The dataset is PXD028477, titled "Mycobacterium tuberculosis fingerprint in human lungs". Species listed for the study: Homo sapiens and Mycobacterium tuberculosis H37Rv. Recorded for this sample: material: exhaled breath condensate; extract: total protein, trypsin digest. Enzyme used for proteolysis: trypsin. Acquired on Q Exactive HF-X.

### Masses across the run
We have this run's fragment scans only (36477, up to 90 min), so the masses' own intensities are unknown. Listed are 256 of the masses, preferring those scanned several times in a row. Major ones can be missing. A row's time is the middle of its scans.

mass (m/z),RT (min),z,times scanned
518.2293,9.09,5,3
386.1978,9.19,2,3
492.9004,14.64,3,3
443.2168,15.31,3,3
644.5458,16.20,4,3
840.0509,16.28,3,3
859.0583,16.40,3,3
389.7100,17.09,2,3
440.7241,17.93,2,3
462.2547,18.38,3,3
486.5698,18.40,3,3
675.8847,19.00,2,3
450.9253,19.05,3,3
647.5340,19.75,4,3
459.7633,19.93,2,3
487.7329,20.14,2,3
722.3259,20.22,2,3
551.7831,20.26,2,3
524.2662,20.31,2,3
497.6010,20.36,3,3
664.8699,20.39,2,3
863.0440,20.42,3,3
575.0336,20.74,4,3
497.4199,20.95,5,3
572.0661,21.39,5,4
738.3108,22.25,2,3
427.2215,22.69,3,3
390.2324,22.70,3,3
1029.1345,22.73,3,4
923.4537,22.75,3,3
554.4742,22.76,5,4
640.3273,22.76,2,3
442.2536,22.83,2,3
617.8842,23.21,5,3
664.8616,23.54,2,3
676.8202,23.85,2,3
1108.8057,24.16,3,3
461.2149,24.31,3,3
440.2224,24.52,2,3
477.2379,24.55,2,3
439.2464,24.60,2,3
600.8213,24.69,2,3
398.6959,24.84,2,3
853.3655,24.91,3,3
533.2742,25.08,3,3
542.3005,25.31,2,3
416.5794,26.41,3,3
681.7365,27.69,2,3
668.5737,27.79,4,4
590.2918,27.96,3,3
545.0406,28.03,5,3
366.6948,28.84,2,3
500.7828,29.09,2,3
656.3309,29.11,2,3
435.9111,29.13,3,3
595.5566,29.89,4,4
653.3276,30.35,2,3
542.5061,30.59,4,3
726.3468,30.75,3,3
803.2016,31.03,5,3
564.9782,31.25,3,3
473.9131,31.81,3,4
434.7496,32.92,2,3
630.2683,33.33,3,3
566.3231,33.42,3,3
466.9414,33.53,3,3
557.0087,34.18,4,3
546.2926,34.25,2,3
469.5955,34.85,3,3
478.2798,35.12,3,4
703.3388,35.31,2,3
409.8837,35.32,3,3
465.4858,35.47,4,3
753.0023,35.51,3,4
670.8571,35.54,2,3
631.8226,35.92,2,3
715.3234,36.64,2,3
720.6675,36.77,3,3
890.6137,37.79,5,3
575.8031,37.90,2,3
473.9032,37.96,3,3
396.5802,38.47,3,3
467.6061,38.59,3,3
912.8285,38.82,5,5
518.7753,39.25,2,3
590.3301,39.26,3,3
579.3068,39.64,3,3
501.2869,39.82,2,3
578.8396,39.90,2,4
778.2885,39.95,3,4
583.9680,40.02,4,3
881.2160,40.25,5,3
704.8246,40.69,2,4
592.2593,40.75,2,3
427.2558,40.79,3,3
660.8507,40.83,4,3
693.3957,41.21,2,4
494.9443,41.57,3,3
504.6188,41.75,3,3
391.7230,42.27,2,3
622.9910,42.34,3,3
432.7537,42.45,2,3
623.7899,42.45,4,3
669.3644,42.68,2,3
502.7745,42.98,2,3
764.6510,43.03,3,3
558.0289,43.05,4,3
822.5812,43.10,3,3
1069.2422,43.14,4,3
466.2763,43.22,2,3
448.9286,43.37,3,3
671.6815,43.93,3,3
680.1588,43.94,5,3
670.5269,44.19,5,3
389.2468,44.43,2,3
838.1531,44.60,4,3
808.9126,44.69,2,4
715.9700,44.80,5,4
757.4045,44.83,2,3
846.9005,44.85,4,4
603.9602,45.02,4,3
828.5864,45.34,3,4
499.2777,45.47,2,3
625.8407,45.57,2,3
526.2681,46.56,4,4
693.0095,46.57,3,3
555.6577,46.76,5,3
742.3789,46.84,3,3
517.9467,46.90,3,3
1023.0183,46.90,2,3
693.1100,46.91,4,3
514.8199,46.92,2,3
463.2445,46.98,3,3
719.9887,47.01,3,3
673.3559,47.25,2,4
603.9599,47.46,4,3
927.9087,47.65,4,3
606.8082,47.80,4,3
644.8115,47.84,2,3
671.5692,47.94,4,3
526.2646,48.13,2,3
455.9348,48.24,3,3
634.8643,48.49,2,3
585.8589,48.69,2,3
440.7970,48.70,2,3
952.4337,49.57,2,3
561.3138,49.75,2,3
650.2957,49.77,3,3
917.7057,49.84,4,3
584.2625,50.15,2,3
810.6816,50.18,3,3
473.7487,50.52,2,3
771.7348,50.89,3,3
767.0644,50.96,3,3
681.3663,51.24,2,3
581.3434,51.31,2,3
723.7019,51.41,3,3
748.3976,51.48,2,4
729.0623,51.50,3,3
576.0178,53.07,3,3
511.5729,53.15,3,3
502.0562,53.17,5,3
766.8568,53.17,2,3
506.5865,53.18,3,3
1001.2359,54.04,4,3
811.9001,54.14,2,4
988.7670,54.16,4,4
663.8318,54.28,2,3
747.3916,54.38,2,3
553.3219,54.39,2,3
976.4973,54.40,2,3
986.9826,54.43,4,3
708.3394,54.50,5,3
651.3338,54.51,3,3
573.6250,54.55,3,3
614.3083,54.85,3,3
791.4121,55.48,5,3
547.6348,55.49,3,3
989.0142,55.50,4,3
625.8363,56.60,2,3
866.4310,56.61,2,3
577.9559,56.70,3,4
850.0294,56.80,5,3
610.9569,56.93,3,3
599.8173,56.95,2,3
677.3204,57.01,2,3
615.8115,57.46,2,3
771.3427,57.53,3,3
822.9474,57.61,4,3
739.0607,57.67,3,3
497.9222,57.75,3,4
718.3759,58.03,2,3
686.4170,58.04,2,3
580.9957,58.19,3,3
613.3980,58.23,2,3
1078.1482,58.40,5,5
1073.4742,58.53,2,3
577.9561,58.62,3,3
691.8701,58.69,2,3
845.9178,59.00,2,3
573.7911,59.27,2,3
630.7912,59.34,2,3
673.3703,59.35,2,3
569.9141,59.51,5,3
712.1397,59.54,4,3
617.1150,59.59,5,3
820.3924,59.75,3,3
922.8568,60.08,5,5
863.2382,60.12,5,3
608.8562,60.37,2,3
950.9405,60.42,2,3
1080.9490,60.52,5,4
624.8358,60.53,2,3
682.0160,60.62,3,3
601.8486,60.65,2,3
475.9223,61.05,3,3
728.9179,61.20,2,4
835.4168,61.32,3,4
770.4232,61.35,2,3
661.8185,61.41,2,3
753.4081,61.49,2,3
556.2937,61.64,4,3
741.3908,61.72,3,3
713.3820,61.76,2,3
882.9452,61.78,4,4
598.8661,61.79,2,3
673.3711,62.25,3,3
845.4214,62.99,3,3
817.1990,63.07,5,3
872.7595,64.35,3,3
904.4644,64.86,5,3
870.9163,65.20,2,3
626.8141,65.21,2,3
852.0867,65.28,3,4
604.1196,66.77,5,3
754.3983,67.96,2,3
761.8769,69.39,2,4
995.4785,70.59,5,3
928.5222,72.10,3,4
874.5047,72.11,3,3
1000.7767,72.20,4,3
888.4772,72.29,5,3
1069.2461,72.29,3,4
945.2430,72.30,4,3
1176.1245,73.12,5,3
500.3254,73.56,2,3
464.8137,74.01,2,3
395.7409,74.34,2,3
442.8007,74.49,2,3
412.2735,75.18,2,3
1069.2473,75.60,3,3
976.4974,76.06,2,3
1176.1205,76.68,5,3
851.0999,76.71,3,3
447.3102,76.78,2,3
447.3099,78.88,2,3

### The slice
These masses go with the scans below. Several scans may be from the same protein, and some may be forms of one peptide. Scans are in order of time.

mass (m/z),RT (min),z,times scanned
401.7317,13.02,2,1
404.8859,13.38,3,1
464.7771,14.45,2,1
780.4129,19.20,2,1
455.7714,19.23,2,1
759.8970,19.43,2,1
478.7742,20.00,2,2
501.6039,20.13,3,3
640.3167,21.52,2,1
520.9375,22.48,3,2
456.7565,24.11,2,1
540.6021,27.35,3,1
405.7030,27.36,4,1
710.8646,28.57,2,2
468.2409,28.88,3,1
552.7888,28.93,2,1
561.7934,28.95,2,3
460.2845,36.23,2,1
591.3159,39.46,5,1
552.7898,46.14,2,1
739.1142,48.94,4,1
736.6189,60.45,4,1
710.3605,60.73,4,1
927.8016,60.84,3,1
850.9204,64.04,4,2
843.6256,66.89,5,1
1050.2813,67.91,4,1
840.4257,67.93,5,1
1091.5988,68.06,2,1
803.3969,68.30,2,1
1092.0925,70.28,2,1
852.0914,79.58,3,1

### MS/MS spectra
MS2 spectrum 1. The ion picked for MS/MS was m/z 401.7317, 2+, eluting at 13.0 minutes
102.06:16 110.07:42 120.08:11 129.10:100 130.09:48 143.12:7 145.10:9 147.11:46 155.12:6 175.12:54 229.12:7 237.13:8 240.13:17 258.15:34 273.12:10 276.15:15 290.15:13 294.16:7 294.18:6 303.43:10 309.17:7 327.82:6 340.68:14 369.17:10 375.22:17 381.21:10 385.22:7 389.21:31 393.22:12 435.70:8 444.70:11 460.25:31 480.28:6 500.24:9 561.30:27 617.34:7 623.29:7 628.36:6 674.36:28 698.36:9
Assignments:
147.11: y1 +K
294.18: y2 +F
381.21: y3 +S
480.28: y4 +V
617.34: y5 +H
309.17: y5^2
674.36: y6 +G
129.10: y1-H2O
130.09: y1-NH3
393.22: prec-NH3^2
294.16: internal GHV
110.07: H immonium
120.08: F immonium
Best candidate: KGHVSFK (firm)

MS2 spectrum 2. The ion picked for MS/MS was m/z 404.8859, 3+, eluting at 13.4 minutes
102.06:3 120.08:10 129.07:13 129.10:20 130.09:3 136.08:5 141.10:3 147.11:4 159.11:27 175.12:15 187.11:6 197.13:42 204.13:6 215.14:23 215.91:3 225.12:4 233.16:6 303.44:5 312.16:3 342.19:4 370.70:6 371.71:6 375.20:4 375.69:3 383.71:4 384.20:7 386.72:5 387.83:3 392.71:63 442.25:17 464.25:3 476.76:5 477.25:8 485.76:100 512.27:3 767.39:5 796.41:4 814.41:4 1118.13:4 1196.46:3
Assignments: no ion series assigned
Best candidate: none found

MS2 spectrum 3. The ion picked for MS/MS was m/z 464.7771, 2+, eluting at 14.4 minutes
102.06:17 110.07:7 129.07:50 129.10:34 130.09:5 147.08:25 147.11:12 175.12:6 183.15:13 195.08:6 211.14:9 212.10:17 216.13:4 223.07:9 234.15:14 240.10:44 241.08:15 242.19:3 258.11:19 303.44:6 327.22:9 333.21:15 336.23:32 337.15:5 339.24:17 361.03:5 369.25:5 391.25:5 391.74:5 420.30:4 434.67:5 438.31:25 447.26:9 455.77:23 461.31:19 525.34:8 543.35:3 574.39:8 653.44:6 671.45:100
Assignments:
147.11: y1 +K
234.15: y2 +S
333.21: y3 +V
461.31: y4 +K
574.39: y5 +L
671.45: y6 +P
336.23: y6^2
258.11: b2 +EQ
129.10: y1-H2O
130.09: y1-NH3
216.13: y2-H2O
653.44: y6-H2O
327.22: y6-H2O^2
391.25: y7-H2O^2
391.74: y7-NH3^2
240.10: b2-H2O
241.08: b2-NH3
337.15: b3-H2O
102.06: a1
455.77: prec-H2O^2
183.15: internal PL-CO
211.14: internal PL
242.19: internal LK
339.24: internal PLK
438.31: internal PLKV
525.34: internal PLKVS
Best candidate: EQPLKVSK (firm)

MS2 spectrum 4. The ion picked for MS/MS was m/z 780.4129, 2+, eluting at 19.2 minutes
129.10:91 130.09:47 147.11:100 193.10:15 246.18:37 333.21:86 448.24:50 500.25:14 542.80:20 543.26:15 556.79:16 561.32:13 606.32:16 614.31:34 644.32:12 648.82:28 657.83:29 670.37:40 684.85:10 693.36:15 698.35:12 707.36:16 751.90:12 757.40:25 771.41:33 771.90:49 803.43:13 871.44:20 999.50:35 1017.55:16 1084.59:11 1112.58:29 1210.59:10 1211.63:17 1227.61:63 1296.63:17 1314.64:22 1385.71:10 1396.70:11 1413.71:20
Assignments:
147.11: y1 +K
246.18: y2 +V
333.21: y3 +S
448.24: y4 +D
561.32: y5 +I
803.43: y7 +NQ
1017.55: y9 +TL
1211.63: y10 +H[+57.0215]
606.32: y10^2
670.37: y11^2 +K
751.90: y12^2 +Y
644.32: b5
757.40: b6 +L
871.44: b7 +N
999.50: b8 +Q
500.25: b8^2
1112.58: b9 +I
556.79: b9^2
1227.61: b10 +D
614.31: b10^2
1314.64: b11 +S
657.83: b11^2
1413.71: b12 +V
707.36: b12^2
129.10: y1-H2O
130.09: y1-NH3
1210.59: b10-NH3
1296.63: b11-H2O
648.82: b11-H2O^2
698.35: b12-H2O^2
193.10: a2
1084.59: a9
1385.71: a12
771.41: prec-H2O^2
771.90: prec-NH3^2
Best candidate: GYKH[+57.0215]TLNQIDSVK (fair)

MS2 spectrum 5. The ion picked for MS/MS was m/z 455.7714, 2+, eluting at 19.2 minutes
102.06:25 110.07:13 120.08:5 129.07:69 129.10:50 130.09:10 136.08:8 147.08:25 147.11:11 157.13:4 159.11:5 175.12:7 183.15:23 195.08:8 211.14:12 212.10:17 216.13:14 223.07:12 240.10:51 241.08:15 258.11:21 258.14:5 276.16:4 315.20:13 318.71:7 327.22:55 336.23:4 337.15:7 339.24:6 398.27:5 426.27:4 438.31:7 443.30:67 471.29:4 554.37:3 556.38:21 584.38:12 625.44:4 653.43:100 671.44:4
Relative to scan 3, this peptide measures about 18.01 Da lighter. Shared peaks include that scan's b2 and y1. Moved by the same mass: that scan's y2 to 216.13, y3 to 315.20, y4 to 443.30, y5 to 556.38, y6 to 653.43.
Assignments:
147.11: y1 +K
216.13: y2 +S[-18.0106]
315.20: y3 +V
443.30: y4 +K
556.38: y5 +L
653.43: y6 +P
327.22: y6^2
258.11: b2 +EQ
129.10: y1-H2O
130.09: y1-NH3
426.27: y4-NH3
318.71: y6-NH3^2
240.10: b2-H2O
241.08: b2-NH3
337.15: b3-H2O
102.06: a1
183.15: internal PL-CO
211.14: internal PL
339.24: internal PLK
438.31: internal PLKV
Best candidate: EQPLKVS[-18.0106]K (good)

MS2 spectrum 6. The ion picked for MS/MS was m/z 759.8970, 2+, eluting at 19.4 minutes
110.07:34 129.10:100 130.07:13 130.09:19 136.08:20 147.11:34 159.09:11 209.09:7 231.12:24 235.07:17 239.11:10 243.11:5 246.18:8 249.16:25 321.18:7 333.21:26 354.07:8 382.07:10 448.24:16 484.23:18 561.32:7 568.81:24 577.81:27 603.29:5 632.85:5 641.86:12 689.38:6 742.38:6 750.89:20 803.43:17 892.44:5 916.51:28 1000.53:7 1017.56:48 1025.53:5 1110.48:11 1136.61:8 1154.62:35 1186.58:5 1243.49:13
Assignments: no ion series assigned
Best candidate: no reliable match

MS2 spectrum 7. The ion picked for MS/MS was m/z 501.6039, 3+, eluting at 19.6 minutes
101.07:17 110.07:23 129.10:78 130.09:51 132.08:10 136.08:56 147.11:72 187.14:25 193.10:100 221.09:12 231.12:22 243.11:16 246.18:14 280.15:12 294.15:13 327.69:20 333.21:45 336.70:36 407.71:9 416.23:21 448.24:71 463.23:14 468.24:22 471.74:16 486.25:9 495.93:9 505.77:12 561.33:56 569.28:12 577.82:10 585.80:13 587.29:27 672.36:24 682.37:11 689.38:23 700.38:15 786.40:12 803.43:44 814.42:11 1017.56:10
Assignments:
147.11: y1 +K
246.18: y2 +V
333.21: y3 +S
448.24: y4 +D
561.33: y5 +I
689.38: y6 +Q
803.43: y7 +N
1017.56: y9 +TL
577.82: y10^2 +H
221.09: b2 +GY
486.25: b4 +KH
587.29: b5 +T
294.15: b5^2
700.38: b6 +L
814.42: b7 +N
407.71: b7^2
471.74: b8^2 +Q
585.80: b10^2 +ID
129.10: y1-H2O
130.09: y1-NH3
672.36: y6-NH3
786.40: y7-NH3
468.24: b4-H2O
569.28: b5-H2O
682.37: b6-H2O
463.23: b8-NH3^2
193.10: a2
495.93: prec-NH3^3
243.11: internal NQ
101.07: Q immonium
110.07: H immonium
136.08: Y immonium
Best candidate: GYKHTLNQIDSVK (firm)

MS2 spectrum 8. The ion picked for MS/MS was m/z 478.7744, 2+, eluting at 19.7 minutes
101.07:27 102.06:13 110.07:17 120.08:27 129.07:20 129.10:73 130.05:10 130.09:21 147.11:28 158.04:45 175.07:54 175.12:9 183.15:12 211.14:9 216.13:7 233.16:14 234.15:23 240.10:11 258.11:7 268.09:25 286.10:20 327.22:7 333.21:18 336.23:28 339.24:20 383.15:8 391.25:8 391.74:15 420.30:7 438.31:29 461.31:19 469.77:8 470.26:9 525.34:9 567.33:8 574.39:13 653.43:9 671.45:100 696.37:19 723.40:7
Compared with scan 3, the neutral mass is about 27.99 Da heavier. The peaks in common include scan 3's y1, y2, y3, y4, y5, y6 and y6^2. Shifted by that mass: scan 3's b2 to 286.10.
Assignments:
147.11: y1 +K
234.15: y2 +S
333.21: y3 +V
461.31: y4 +K
574.39: y5 +L
671.45: y6 +P
336.23: y6^2
158.04: b1 +[+27.9949]-E
286.10: b2 +Q
383.15: b3 +P
723.40: b6 +LKV
129.10: y1-H2O
130.09: y1-NH3
216.13: y2-H2O
653.43: y6-H2O
327.22: y6-H2O^2
391.25: y7-H2O^2
391.74: y7-NH3^2
268.09: b2-H2O
130.05: a1
258.11: a2
469.77: prec-H2O^2
470.26: prec-NH3^2
183.15: internal PL-CO
211.14: internal PL
339.24: internal PLK
438.31: internal PLKV
525.34: internal PLKVS
101.07: Q immonium
102.06: E immonium
Best candidate: [+27.9949]-EQPLKVSK (good)

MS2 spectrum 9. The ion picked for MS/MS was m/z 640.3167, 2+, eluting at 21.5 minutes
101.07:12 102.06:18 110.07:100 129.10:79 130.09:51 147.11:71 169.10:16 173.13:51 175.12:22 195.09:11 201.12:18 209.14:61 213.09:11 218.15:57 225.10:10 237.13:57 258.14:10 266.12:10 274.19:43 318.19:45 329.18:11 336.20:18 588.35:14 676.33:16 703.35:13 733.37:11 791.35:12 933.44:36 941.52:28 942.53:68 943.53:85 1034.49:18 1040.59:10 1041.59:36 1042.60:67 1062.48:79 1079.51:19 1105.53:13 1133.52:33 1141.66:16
Assignments:
147.11: y1 +K
218.15: y2 +A
1079.51: y9
201.12: b2 +SI
733.37: b6
933.44: b8 +AE
1062.48: b9 +E
1133.52: b10 +A
129.10: y1-H2O
130.09: y1-NH3
329.18: y3-H2O
173.13: a2
1034.49: a9
1105.53: a10
102.06: E immonium
Best candidate: SINFRDAEEAK (firm)

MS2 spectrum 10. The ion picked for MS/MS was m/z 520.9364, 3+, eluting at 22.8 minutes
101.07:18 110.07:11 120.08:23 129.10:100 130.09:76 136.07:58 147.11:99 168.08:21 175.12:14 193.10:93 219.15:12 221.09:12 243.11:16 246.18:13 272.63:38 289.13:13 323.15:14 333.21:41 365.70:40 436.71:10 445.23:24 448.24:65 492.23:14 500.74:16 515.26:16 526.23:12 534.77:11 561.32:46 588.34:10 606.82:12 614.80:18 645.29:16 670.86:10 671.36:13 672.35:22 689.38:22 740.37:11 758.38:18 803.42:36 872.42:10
Relative to scan 7, this peptide measures about 58.00 Da heavier. Shared peaks include scan 7's b2, y1, y2, y3, y4, y5, y6 and y7. Moved by the same mass, divided by the ion's charge: that scan's b5 to 645.29, b5^2 to 323.15, b6 to 758.38, b7 to 872.42, b7^2 to 436.71.
Assignments:
147.11: y1 +K
246.18: y2 +V
333.21: y3 +S
448.24: y4 +D
561.32: y5 +I
689.38: y6 +Q
803.42: y7 +N
670.86: y11^2
221.09: b2 +GY
272.63: b4^2 +K[+58.0055]H
645.29: b5 +T
323.15: b5^2
758.38: b6 +L
872.42: b7 +N
436.71: b7^2
500.74: b8^2 +Q
614.80: b10^2 +ID
129.10: y1-H2O
130.09: y1-NH3
671.36: y6-H2O
672.35: y6-NH3
740.37: b6-H2O
492.23: b8-NH3^2
193.10: a2
515.26: prec-NH3^3
243.11: internal NQ
101.07: Q immonium
110.07: H immonium
136.07: Y immonium
Best candidate: GYK[+58.0055]HTLNQIDSVK (fair)

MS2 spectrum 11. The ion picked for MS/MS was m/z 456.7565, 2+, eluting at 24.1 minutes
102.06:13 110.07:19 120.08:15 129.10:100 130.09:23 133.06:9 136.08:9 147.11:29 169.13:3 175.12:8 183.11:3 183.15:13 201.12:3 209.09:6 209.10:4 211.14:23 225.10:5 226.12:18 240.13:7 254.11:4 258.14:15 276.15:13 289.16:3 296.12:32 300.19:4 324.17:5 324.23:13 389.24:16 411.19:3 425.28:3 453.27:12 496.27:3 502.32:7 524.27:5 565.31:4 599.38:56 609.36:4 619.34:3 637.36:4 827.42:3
Assignments:
147.11: y1 +K
276.15: y2 +E
389.24: y3 +L
502.32: y4 +L
599.38: y5 +P
300.19: y5^2
411.19: b4
524.27: b5 +L
637.36: b6 +L
129.10: y1-H2O
130.09: y1-NH3
258.14: y2-H2O
209.09: b2-H2O
296.12: b3-H2O
619.34: b6-H2O
102.06: a1
496.27: a5
609.36: a6
183.15: internal PL-CO
211.14: internal PL
324.23: internal PLL
453.27: internal PLLE
Best candidate: EPSPLLEK (firm)
From: Protein polybromo-1 (PBRM1, Q86U86)

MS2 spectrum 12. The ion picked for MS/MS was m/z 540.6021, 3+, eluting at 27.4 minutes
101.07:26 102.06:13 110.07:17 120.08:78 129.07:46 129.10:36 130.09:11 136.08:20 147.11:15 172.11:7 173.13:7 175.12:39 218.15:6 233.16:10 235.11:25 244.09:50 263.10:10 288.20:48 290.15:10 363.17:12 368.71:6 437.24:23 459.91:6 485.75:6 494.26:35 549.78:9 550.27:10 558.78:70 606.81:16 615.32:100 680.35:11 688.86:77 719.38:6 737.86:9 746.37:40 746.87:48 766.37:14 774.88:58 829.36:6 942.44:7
Assignments:
175.12: y1 +R
288.20: y2 +L
368.71: y5^2 +YRE
437.24: y6^2 +H
494.26: y7^2 +N
558.78: y8^2 +E
615.32: y9^2 +L
688.86: y10^2 +F
746.37: y11^2 +D
774.88: y12^2 +G
129.07: b2 +AG
244.09: b3 +D
719.38: y5-NH3
485.75: y7-NH3^2
549.78: y8-H2O^2
550.27: y8-NH3^2
606.81: y9-NH3^2
680.35: y10-NH3^2
737.86: y11-NH3^2
766.37: y12-NH3^2
101.07: a2
235.11: internal DF-CO
263.10: internal DF
102.06: E immonium
110.07: H immonium
120.08: F immonium
136.08: Y immonium
746.87: y11^2 iso1
Best candidate: AGDFLENHYRELR (firm)

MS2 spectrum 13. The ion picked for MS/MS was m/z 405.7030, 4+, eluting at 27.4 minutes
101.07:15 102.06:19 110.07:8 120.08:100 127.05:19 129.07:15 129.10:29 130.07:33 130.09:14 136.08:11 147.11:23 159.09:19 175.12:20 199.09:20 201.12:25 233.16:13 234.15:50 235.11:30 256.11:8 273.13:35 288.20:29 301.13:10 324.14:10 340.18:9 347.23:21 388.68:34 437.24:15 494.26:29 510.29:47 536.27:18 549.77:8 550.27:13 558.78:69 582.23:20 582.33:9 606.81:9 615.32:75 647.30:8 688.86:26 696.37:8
Same neutral mass as scan 12, in a different charge state and at about the same time. The peaks in common include that scan's b2, y1, y2, y6^2, y7^2, y8^2, y9^2 and y10^2.
Assignments:
175.12: y1 +R
288.20: y2 +L
437.24: y6^2
494.26: y7^2 +N
558.78: y8^2 +E
615.32: y9^2 +L
688.86: y10^2 +F
129.07: b2 +AG
549.77: y8-H2O^2
550.27: y8-NH3^2
606.81: y9-NH3^2
101.07: a2
273.13: internal HY-CO
301.13: internal HY
102.06: E immonium
110.07: H immonium
120.08: F immonium
136.08: Y immonium
Best candidate: AGDFLENHYRELR (firm)

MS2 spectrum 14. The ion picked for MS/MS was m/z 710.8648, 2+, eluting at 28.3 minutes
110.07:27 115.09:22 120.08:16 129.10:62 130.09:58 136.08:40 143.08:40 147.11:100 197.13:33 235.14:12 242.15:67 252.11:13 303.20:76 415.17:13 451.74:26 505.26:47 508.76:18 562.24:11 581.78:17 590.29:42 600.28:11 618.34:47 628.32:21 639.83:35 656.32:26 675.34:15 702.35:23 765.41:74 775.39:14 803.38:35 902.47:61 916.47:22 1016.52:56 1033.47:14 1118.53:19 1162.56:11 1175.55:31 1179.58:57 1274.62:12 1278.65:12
Assignments:
147.11: y1 +K
303.20: y3 +GV
505.26: y5 +SD
618.34: y6 +I
765.41: y7 +F
902.47: y8 +H
451.74: y8^2
1016.52: y9 +N
508.76: y9^2
1179.58: y10 +Y
590.29: y10^2
1278.65: y11 +V
639.83: y11^2
143.08: b2 +AA
242.15: b3 +V
656.32: b6 +YNH
803.38: b7 +F
916.47: b8 +I
1118.53: b10 +SD
1175.55: b11 +G
1274.62: b12 +V
129.10: y1-H2O
130.09: y1-NH3
1162.56: y10-NH3
581.78: y10-NH3^2
115.09: a2
628.32: a6
775.39: a7
702.35: prec-NH3^2
252.11: internal NH
415.17: internal YNH
562.24: internal YNHF
110.07: H immonium
120.08: F immonium
136.08: Y immonium
Best candidate: AAVYNHFISDGVK (firm)

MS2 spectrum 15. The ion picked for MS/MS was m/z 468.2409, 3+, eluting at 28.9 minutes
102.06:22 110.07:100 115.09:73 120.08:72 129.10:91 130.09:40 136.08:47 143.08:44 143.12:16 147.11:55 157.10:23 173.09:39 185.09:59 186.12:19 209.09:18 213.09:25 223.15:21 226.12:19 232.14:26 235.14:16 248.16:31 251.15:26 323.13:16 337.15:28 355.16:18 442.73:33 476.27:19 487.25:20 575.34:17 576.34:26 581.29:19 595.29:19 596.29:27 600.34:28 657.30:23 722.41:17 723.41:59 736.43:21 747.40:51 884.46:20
Relative to scan 14, the neutral mass is about 18.01 Da lighter. Shared peaks include that scan's b2 and y1. Moved by the same mass, divided by the ion's charge: scan 14's y5 to 487.25, y6 to 600.34, y7 to 747.40, y8 to 884.46, y8^2 to 442.73.
Assignments:
147.11: y1 +K
487.25: y5
600.34: y6 +I
747.40: y7 +F
884.46: y8 +H
442.73: y8^2
581.29: y10^2 +YN
143.08: b2 +AA
129.10: y1-H2O
130.09: y1-NH3
115.09: a2
157.10: internal GV
355.16: internal ISD[-18.0106]G
110.07: H immonium
120.08: F immonium
136.08: Y immonium
Best candidate: AAVYNHFISD[-18.0106]GVK (tentative); alternatively AAVYNHFIS[-18.0106]DGVK (speculative)
Localization is not certain.

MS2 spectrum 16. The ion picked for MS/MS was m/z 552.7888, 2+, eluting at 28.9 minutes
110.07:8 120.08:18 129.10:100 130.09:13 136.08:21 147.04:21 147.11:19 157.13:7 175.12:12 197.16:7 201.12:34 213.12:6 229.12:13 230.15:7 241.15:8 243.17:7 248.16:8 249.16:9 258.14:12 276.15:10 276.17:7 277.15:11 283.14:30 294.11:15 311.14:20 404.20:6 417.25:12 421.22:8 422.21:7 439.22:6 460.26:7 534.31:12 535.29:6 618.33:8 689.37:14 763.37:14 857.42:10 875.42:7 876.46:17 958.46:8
Assignments:
147.11: y1 +K
230.15: y2 +T[-18.0106]
763.37: y6
876.46: y7 +L
229.12: b2 +DL
875.42: b7
958.46: b8 +T[-18.0106]
129.10: y1-H2O
130.09: y1-NH3
213.12: y2-NH3
857.42: b7-H2O
201.12: a2
120.08: F immonium
Best candidate: DLLFRDDT[-18.0106]K (speculative); alternatively DLLFRD[-18.0106]DTK (speculative); alternatively DLLFRDD[-18.0106]TK (speculative)
Localization is not certain.

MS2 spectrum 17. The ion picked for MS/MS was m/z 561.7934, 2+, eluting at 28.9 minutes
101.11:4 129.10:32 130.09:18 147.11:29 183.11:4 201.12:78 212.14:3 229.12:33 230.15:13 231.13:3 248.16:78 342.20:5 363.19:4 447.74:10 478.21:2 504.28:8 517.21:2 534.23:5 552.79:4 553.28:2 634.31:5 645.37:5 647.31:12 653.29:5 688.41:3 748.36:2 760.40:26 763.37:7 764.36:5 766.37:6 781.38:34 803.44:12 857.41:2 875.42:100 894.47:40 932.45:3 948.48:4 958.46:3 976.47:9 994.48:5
Assignments:
147.11: y1 +K
248.16: y2 +T
363.19: y3 +D
478.21: y4 +D
634.31: y5 +R
781.38: y6 +F
894.47: y7 +L
447.74: y7^2
504.28: y8^2 +L
229.12: b2 +DL
342.20: b3 +L
645.37: b5 +FR
760.40: b6 +D
875.42: b7 +D
976.47: b8 +T
129.10: y1-H2O
130.09: y1-NH3
230.15: y2-H2O
231.13: y2-NH3
763.37: y6-H2O
764.36: y6-NH3
857.41: b7-H2O
958.46: b8-H2O
201.12: a2
948.48: a8
552.79: prec-H2O^2
553.28: prec-NH3^2
534.23: internal FRDD
101.11: K immonium
Best candidate: DLLFRDDTK (firm)

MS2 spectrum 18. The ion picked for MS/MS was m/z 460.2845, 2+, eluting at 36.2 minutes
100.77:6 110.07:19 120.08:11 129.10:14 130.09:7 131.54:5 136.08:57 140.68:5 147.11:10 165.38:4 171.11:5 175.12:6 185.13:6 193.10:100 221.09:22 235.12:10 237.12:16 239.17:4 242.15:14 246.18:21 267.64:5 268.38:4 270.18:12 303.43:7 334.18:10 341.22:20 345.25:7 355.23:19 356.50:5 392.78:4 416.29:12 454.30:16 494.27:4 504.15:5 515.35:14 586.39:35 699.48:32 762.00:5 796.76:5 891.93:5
Assignments:
147.11: y1 +K
246.18: y2 +V
345.25: y3 +V
416.29: y4 +A
515.35: y5 +V
586.39: y6 +A
699.48: y7 +L
221.09: b2 +GY
334.18: b3 +L
129.10: y1-H2O
130.09: y1-NH3
193.10: a2
171.11: internal AV
185.13: internal LA
242.15: internal AVA
270.18: internal VAV
341.22: internal AVAV
355.23: internal LAVA
136.08: Y immonium
Best candidate: GYLAVAVVK (firm)

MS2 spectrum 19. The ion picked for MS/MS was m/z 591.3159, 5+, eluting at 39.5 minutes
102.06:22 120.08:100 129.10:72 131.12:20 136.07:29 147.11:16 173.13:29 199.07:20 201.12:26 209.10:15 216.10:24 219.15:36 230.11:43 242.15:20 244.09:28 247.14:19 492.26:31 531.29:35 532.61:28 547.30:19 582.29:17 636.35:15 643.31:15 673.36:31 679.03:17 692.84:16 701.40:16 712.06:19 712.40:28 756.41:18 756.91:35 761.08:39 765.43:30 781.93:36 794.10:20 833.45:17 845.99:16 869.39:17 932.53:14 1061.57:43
Assignments:
1061.57: y8
531.29: y8^2
781.93: y12^2
845.99: y13^2 +K
636.35: y15^3 +TD
679.03: y16^3 +Q
712.06: y17^3 +V
761.08: y18^3 +F
794.10: y19^3 +V
244.09: b2 +NE
216.10: a2
102.06: E immonium
120.08: F immonium
136.07: Y immonium
712.40: y17^3 iso1
Best candidate: NEESLVFVQTDKPIYKPEQTVK[+57.0215]FR (speculative); alternatively NEESLVFVQTDKPIYKPE[+57.0215]QTVKFR (speculative)
Localization is not certain.

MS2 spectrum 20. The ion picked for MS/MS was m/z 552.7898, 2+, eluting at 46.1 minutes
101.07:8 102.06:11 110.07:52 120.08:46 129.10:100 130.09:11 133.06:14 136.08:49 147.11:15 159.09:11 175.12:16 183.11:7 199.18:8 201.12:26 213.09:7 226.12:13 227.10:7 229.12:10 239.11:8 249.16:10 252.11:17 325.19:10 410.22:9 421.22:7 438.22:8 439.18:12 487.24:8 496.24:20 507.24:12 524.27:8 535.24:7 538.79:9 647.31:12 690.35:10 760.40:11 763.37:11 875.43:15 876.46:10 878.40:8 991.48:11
Against scan 17, the neutral mass is about 18.01 Da lighter. Recurring here: that scan's b2, b6, b7 and y1. Shifted by that mass: scan 17's y6 to 763.37, y7 to 876.46.
Assignments:
147.11: y1 +K
763.37: y6
876.46: y7 +L
229.12: b2 +DL
760.40: b6
875.43: b7 +D
438.22: b7^2
129.10: y1-H2O
130.09: y1-NH3
201.12: a2
120.08: F immonium
Best candidate: DLLFRDDT[-18.0106]K (good)

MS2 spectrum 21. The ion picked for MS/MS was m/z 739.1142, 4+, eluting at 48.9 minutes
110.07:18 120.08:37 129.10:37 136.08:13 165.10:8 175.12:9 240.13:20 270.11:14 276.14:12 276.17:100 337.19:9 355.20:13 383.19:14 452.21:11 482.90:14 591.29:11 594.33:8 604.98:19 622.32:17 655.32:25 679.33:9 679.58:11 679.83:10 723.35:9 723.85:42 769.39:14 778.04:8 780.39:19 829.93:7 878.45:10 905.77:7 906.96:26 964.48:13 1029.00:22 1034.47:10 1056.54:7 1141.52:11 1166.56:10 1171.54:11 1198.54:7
Assignments:
175.12: y1 +R
276.17: y2 +T
591.29: y10^2
655.32: y11^2 +Q
723.85: y12^2 +H
482.90: y12^3
780.39: y13^2 +I
829.93: y14^2 +V
878.45: y15^2 +P
906.96: y16^2 +G
604.98: y16^3
964.48: y17^2 +D
1029.00: y18^2 +E
1166.56: y20^2 +FQ
778.04: y20^3
679.33: y24^4
240.13: b2 +[-17.0265]-QK
337.19: b3 +P
452.21: b4 +D
622.32: b6 +GI
769.39: b7 +F
1141.52: b10 +QED
1198.54: b11 +G
594.33: a6
270.11: internal PDG
276.14: internal FQ
383.19: internal PDGI
110.07: H immonium
120.08: F immonium
679.58: y24^4 iso1
679.83: y24^4 iso2
Best candidate: [-17.0265]-QKPDGIFQEDGPVIHQEMIGGFRDTR (firm)

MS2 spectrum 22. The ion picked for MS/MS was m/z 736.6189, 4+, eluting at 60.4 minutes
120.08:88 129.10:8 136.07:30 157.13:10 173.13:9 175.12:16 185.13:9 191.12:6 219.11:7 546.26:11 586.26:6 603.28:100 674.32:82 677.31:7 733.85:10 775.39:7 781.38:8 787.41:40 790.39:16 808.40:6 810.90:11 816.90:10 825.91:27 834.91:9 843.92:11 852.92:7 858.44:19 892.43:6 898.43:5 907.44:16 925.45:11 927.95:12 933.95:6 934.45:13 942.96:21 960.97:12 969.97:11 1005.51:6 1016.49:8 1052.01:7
Assignments: no ion series assigned
Best candidate: no peptide assigned

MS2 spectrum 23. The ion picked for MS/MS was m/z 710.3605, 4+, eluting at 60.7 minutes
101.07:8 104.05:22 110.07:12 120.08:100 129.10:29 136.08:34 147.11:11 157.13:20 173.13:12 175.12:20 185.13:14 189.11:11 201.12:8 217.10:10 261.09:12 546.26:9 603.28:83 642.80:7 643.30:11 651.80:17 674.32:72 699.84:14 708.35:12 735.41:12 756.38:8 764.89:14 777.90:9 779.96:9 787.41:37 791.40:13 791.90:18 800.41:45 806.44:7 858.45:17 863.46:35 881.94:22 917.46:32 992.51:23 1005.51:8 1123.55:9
Assignments:
175.12: y1 +R
546.26: y4 +NQE
603.28: y5 +G
674.32: y6 +A
787.41: y7 +L
858.45: y8 +A
1005.51: y9 +F
651.80: b12^2
708.35: b13^2 +L
764.89: b14^2 +L
800.41: b15^2 +A
881.94: b16^2 +Y
917.46: b17^2 +A
642.80: b12-H2O^2
643.30: b12-NH3^2
699.84: b13-NH3^2
756.38: b14-NH3^2
791.40: b15-H2O^2
791.90: b15-NH3^2
157.13: internal AL-CO
185.13: internal AL
101.07: Q immonium
110.07: H immonium
120.08: F immonium
136.08: Y immonium
Best candidate: EGSQGSHVYTK[+57.0215]ALLAYAFALAGNQER (speculative); alternatively EGSQGSH[+57.0215]VYTKALLAYAFALAGNQER (speculative)
Localization is not certain.

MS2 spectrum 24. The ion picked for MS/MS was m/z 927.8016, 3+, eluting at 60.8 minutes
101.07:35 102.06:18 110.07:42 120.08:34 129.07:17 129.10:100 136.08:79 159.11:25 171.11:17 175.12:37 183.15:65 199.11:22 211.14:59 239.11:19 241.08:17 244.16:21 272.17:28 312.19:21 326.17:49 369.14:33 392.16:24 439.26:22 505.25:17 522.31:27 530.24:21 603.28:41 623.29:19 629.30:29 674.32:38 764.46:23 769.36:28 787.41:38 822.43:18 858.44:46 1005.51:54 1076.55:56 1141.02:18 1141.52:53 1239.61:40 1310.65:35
Assignments:
175.12: y1 +R
603.28: y5
674.32: y6 +A
787.41: y7 +L
858.44: y8 +A
1005.51: y9 +F
1076.55: y10 +A
1239.61: y11 +Y
1310.65: y12 +A
623.29: b12^2
102.06: a1
129.07: internal AG
101.07: Q immonium
110.07: H immonium
120.08: F immonium
136.08: Y immonium
Best candidate: EGSQGSHVYTKALLAYAFALAGNQER (good)

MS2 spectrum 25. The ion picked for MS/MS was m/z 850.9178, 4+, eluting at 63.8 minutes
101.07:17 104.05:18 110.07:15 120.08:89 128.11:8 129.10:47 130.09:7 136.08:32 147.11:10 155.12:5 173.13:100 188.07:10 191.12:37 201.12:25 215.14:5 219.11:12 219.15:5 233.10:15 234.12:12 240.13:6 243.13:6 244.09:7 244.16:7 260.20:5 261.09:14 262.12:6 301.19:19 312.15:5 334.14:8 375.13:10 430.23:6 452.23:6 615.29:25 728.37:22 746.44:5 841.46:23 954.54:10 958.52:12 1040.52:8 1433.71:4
Assignments:
452.23: y3 +NYR
615.29: y4 +Y
728.37: y5 +L
841.46: y6 +I
954.54: y7 +I
1433.71: y12
243.13: b2 +IE
1040.52: b10
215.14: a2
312.15: internal PVD
430.23: internal SDKV
101.07: Q immonium
120.08: F immonium
136.08: Y immonium
Best candidate: IEGSDKVPVDPATYGQFYGGDSYIILYNYR (good)

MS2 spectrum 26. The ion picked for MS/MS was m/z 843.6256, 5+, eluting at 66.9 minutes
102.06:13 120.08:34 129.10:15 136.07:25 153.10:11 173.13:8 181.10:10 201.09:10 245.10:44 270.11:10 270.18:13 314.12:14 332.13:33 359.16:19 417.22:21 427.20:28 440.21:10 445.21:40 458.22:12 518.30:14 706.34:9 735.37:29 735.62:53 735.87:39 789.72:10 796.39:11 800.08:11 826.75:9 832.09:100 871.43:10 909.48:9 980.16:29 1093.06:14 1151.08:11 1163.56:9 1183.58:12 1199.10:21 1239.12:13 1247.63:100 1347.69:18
Assignments:
518.30: y4
796.39: y6 +YD
909.48: y7 +L
1093.06: y17^2
1199.10: y19^2 +PD
1247.63: y20^2 +P
832.09: y20^3
1347.69: y22^2 +SL
980.16: y24^3 +PM[+15.9949]
359.16: b4
458.22: b5 +V
1163.56: b12
129.10: y1-H2O
1239.12: y20-NH3^2
270.11: b3-H2O
440.21: b5-H2O
201.09: internal EA
245.10: internal PM[+15.9949]
314.12: internal PM[+15.9949]S-H2O
332.13: internal PM[+15.9949]S
445.21: internal IPM[+15.9949]S
102.06: E immonium
120.08: F immonium
136.07: Y immonium
Best candidate: GTEAVGSTFLEAIPM[+15.9949]SLPPDVEFNRPFLC[+57.0215]ILYDRNTK (good)

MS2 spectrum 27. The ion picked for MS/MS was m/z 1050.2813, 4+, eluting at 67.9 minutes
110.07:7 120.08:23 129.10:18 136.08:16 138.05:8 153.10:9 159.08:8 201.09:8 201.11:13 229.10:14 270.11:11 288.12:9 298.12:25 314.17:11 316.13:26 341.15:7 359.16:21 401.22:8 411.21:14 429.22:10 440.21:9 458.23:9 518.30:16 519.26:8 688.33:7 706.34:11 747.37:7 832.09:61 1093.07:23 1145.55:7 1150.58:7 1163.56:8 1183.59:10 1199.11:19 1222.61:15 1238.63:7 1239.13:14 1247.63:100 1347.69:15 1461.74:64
Compared with scan 26, the neutral mass is about 16.00 Da lighter. The peaks in common include scan 26's b5, b12, y4, y17^2, y19^2, y20^2, y20^3 and y22^2.
Assignments:
518.30: y4
1093.07: y17^2
1150.58: y18^2 +D
1199.11: y19^2 +P
1247.63: y20^2 +P
832.09: y20^3
1347.69: y22^2 +SL
1461.74: y24^2 +PM
159.08: b2 +GT
288.12: b3 +E
359.16: b4 +A
458.23: b5 +V
1163.56: b12
129.10: y1-H2O
1238.63: y20-H2O^2
1239.13: y20-NH3^2
270.11: b3-H2O
341.15: b4-H2O
440.21: b5-H2O
1145.55: b12-H2O
201.09: internal EA
201.11: internal PM-CO
229.10: internal PM
298.12: internal PMS-H2O
314.17: internal LEA
316.13: internal PMS
429.22: internal IPMS
120.08: F immonium
136.08: Y immonium
Best candidate: GTEAVGSTFLEAIPMSLPPDVEFNRPFLC[+57.0215]ILYDRNTK (good)

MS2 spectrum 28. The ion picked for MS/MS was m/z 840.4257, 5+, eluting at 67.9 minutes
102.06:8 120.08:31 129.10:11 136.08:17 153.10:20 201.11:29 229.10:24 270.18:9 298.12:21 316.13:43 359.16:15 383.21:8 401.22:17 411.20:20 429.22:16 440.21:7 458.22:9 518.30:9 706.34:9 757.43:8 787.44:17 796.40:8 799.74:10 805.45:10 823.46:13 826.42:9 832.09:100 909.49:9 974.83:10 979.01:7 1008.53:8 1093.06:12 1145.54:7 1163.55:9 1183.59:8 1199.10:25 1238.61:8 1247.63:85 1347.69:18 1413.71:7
Same neutral mass as scan 27, in a different charge state and at about the same time. Shared peaks include scan 27's b5, b12, y4, y17^2, y19^2, y20^2, y20^3 and y22^2.
Assignments:
518.30: y4
796.40: y6 +YD
909.49: y7 +L
979.01: y15^2
1093.06: y17^2 +VE
1199.10: y19^2 +PD
799.74: y19^3
1247.63: y20^2 +P
832.09: y20^3
1347.69: y22^2 +SL
974.83: y24^3 +PM
359.16: b4
458.22: b5 +V
1163.55: b12
129.10: y1-H2O
440.21: b5-H2O
1145.54: b12-H2O
201.11: internal PM-CO
229.10: internal PM
298.12: internal PMS-H2O
316.13: internal PMS
429.22: internal IPMS
102.06: E immonium
120.08: F immonium
136.08: Y immonium
Best candidate: GTEAVGSTFLEAIPMSLPPDVEFNRPFLC[+57.0215]ILYDRNTK (good)

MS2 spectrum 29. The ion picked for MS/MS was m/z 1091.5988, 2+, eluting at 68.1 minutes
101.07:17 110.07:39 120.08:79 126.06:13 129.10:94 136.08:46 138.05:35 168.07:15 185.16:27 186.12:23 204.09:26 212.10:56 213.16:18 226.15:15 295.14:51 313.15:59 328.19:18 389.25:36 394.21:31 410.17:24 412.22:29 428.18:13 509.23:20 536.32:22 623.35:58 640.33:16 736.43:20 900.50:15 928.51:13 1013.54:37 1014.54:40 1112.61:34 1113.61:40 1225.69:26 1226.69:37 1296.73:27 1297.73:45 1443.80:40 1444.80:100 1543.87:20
Assignments:
389.25: y3 +K[+57.0215]GK
536.32: y4 +F
623.35: y5 +S
736.43: y6 +I
1013.54: y8 +NY
1112.61: y9 +V
1225.69: y10 +L
1296.73: y11 +A
1443.80: y12 +F
213.16: b2 +VL
328.19: b3 +D
640.33: b6 +PNT
129.10: y1-H2O
186.12: y2-H2O
185.16: a2
295.14: internal PNT-H2O
313.15: internal PNT
412.22: internal PNTV
428.18: internal DPNT
120.08: F immonium
136.08: Y immonium
1014.54: y8 iso1
1113.61: y9 iso1
1226.69: y10 iso1
Best candidate: VLDPNTVFALVNYISFK[+57.0215]GK (fair)

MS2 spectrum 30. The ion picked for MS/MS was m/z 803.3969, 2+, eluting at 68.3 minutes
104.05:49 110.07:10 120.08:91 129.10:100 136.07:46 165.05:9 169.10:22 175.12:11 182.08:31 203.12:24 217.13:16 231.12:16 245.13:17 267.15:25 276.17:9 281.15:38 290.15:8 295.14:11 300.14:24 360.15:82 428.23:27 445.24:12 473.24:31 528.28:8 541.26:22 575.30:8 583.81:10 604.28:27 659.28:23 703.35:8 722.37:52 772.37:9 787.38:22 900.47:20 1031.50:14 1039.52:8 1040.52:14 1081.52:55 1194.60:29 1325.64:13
Assignments:
182.08: y1 +Y
281.15: y2 +V
295.14: b2 +FF
722.37: b6
1081.52: b9 +PFD
541.26: b9^2
1194.60: b10 +L
1325.64: b11 +M
267.15: a2
169.10: internal PA
203.12: internal MV-CO
217.13: internal PF-CO
231.12: internal MV
245.13: internal PF
276.17: internal FK
300.14: internal PAM
360.15: internal PFD
428.23: internal KPAM
473.24: internal PFDL
604.28: internal PFDLM
659.28: internal PAMPFD
703.35: internal PFDLMV
104.05: M immonium
120.08: F immonium
136.07: Y immonium
Best candidate: FFKPAMPFDLMVY (firm)

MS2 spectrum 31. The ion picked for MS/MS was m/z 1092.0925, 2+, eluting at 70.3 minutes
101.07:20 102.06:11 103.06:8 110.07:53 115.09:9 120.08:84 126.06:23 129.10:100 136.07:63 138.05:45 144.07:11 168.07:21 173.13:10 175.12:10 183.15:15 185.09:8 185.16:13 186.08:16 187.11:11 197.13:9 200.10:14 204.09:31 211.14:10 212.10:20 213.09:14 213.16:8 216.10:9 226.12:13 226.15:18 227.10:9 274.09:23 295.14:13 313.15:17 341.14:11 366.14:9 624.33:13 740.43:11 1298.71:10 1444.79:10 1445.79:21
Assignments:
624.33: y5
1444.79: y12
213.16: b2 +VL
129.10: y1-H2O
187.11: y2-NH3
185.16: a2
295.14: internal PNT-H2O
313.15: internal PNT
120.08: F immonium
136.07: Y immonium
Best candidate: VLDPNTVFALVNYISFK[+58.0055]GK (speculative)

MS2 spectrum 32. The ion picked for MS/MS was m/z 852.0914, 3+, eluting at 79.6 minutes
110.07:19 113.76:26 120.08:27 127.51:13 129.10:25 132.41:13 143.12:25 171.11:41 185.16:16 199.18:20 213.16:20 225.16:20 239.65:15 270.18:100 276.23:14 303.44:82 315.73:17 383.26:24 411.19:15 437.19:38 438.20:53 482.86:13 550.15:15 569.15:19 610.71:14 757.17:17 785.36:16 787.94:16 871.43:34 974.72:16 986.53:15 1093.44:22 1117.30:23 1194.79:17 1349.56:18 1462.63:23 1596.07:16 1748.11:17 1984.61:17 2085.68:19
Assignments:
871.43: y7
1093.44: y8 +C[+119.0041]
1349.56: y10 +QQ
1462.63: y11 +L
171.11: b2 +GL
270.18: b3 +V
383.26: b4 +L
129.10: y1-H2O
143.12: a2
110.07: H immonium
120.08: F immonium
Best candidate: GLVLIAFSQYLQQC[+119.0041]PFDEHVK (tentative)

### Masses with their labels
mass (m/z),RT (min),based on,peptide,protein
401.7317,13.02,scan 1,KGHVSFK,-
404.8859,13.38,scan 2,unassigned,-
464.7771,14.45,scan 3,EQPLKVSK,-
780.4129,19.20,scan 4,GYKH[+57.0215]TLNQIDSVK (uncertain),-
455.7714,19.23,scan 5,EQPLKVS[-18.0106]K,-
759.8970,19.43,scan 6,unassigned,-
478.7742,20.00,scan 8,[+27.9949]-EQPLKVSK,-
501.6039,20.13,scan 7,GYKHTLNQIDSVK,-
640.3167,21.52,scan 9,SINFRDAEEAK,-
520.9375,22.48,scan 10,GYK[+58.0055]HTLNQIDSVK (uncertain),-
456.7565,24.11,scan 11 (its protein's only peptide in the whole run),EPSPLLEK,PBRM1 (rests on one peptide)
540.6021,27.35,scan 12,AGDFLENHYRELR,-
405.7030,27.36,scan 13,AGDFLENHYRELR,-
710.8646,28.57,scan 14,AAVYNHFISDGVK,-
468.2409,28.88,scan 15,AAVYNHFISD[-18.0106]GVK (site uncertain),-
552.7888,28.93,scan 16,DLLFRDDT[-18.0106]K (site uncertain),-
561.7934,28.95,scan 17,DLLFRDDTK,-
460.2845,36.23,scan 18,GYLAVAVVK,-
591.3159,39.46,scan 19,NEESLVFVQTDKPIYKPEQTVK[+57.0215]FR (only a guess),-
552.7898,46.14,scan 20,DLLFRDDT[-18.0106]K,-
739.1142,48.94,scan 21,[-17.0265]-QKPDGIFQEDGPVIHQEMIGGFRDTR,-
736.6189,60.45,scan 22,unassigned,-
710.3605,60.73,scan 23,EGSQGSHVYTK[+57.0215]ALLAYAFALAGNQER (only a guess),-
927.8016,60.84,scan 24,EGSQGSHVYTKALLAYAFALAGNQER,-
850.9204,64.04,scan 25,IEGSDKVPVDPATYGQFYGGDSYIILYNYR,-
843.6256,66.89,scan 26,GTEAVGSTFLEAIPM[+15.9949]SLPPDVEFNRPFLC[+57.0215]ILYDRNTK,-
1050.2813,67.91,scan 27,GTEAVGSTFLEAIPMSLPPDVEFNRPFLC[+57.0215]ILYDRNTK,-
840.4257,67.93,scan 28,GTEAVGSTFLEAIPMSLPPDVEFNRPFLC[+57.0215]ILYDRNTK,-
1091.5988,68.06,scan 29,VLDPNTVFALVNYISFK[+57.0215]GK (uncertain),-
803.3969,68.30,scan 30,FFKPAMPFDLMVY,-
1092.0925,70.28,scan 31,VLDPNTVFALVNYISFK[+58.0055]GK (only a guess),-
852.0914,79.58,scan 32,GLVLIAFSQYLQQC[+119.0041]PFDEHVK (only a guess),-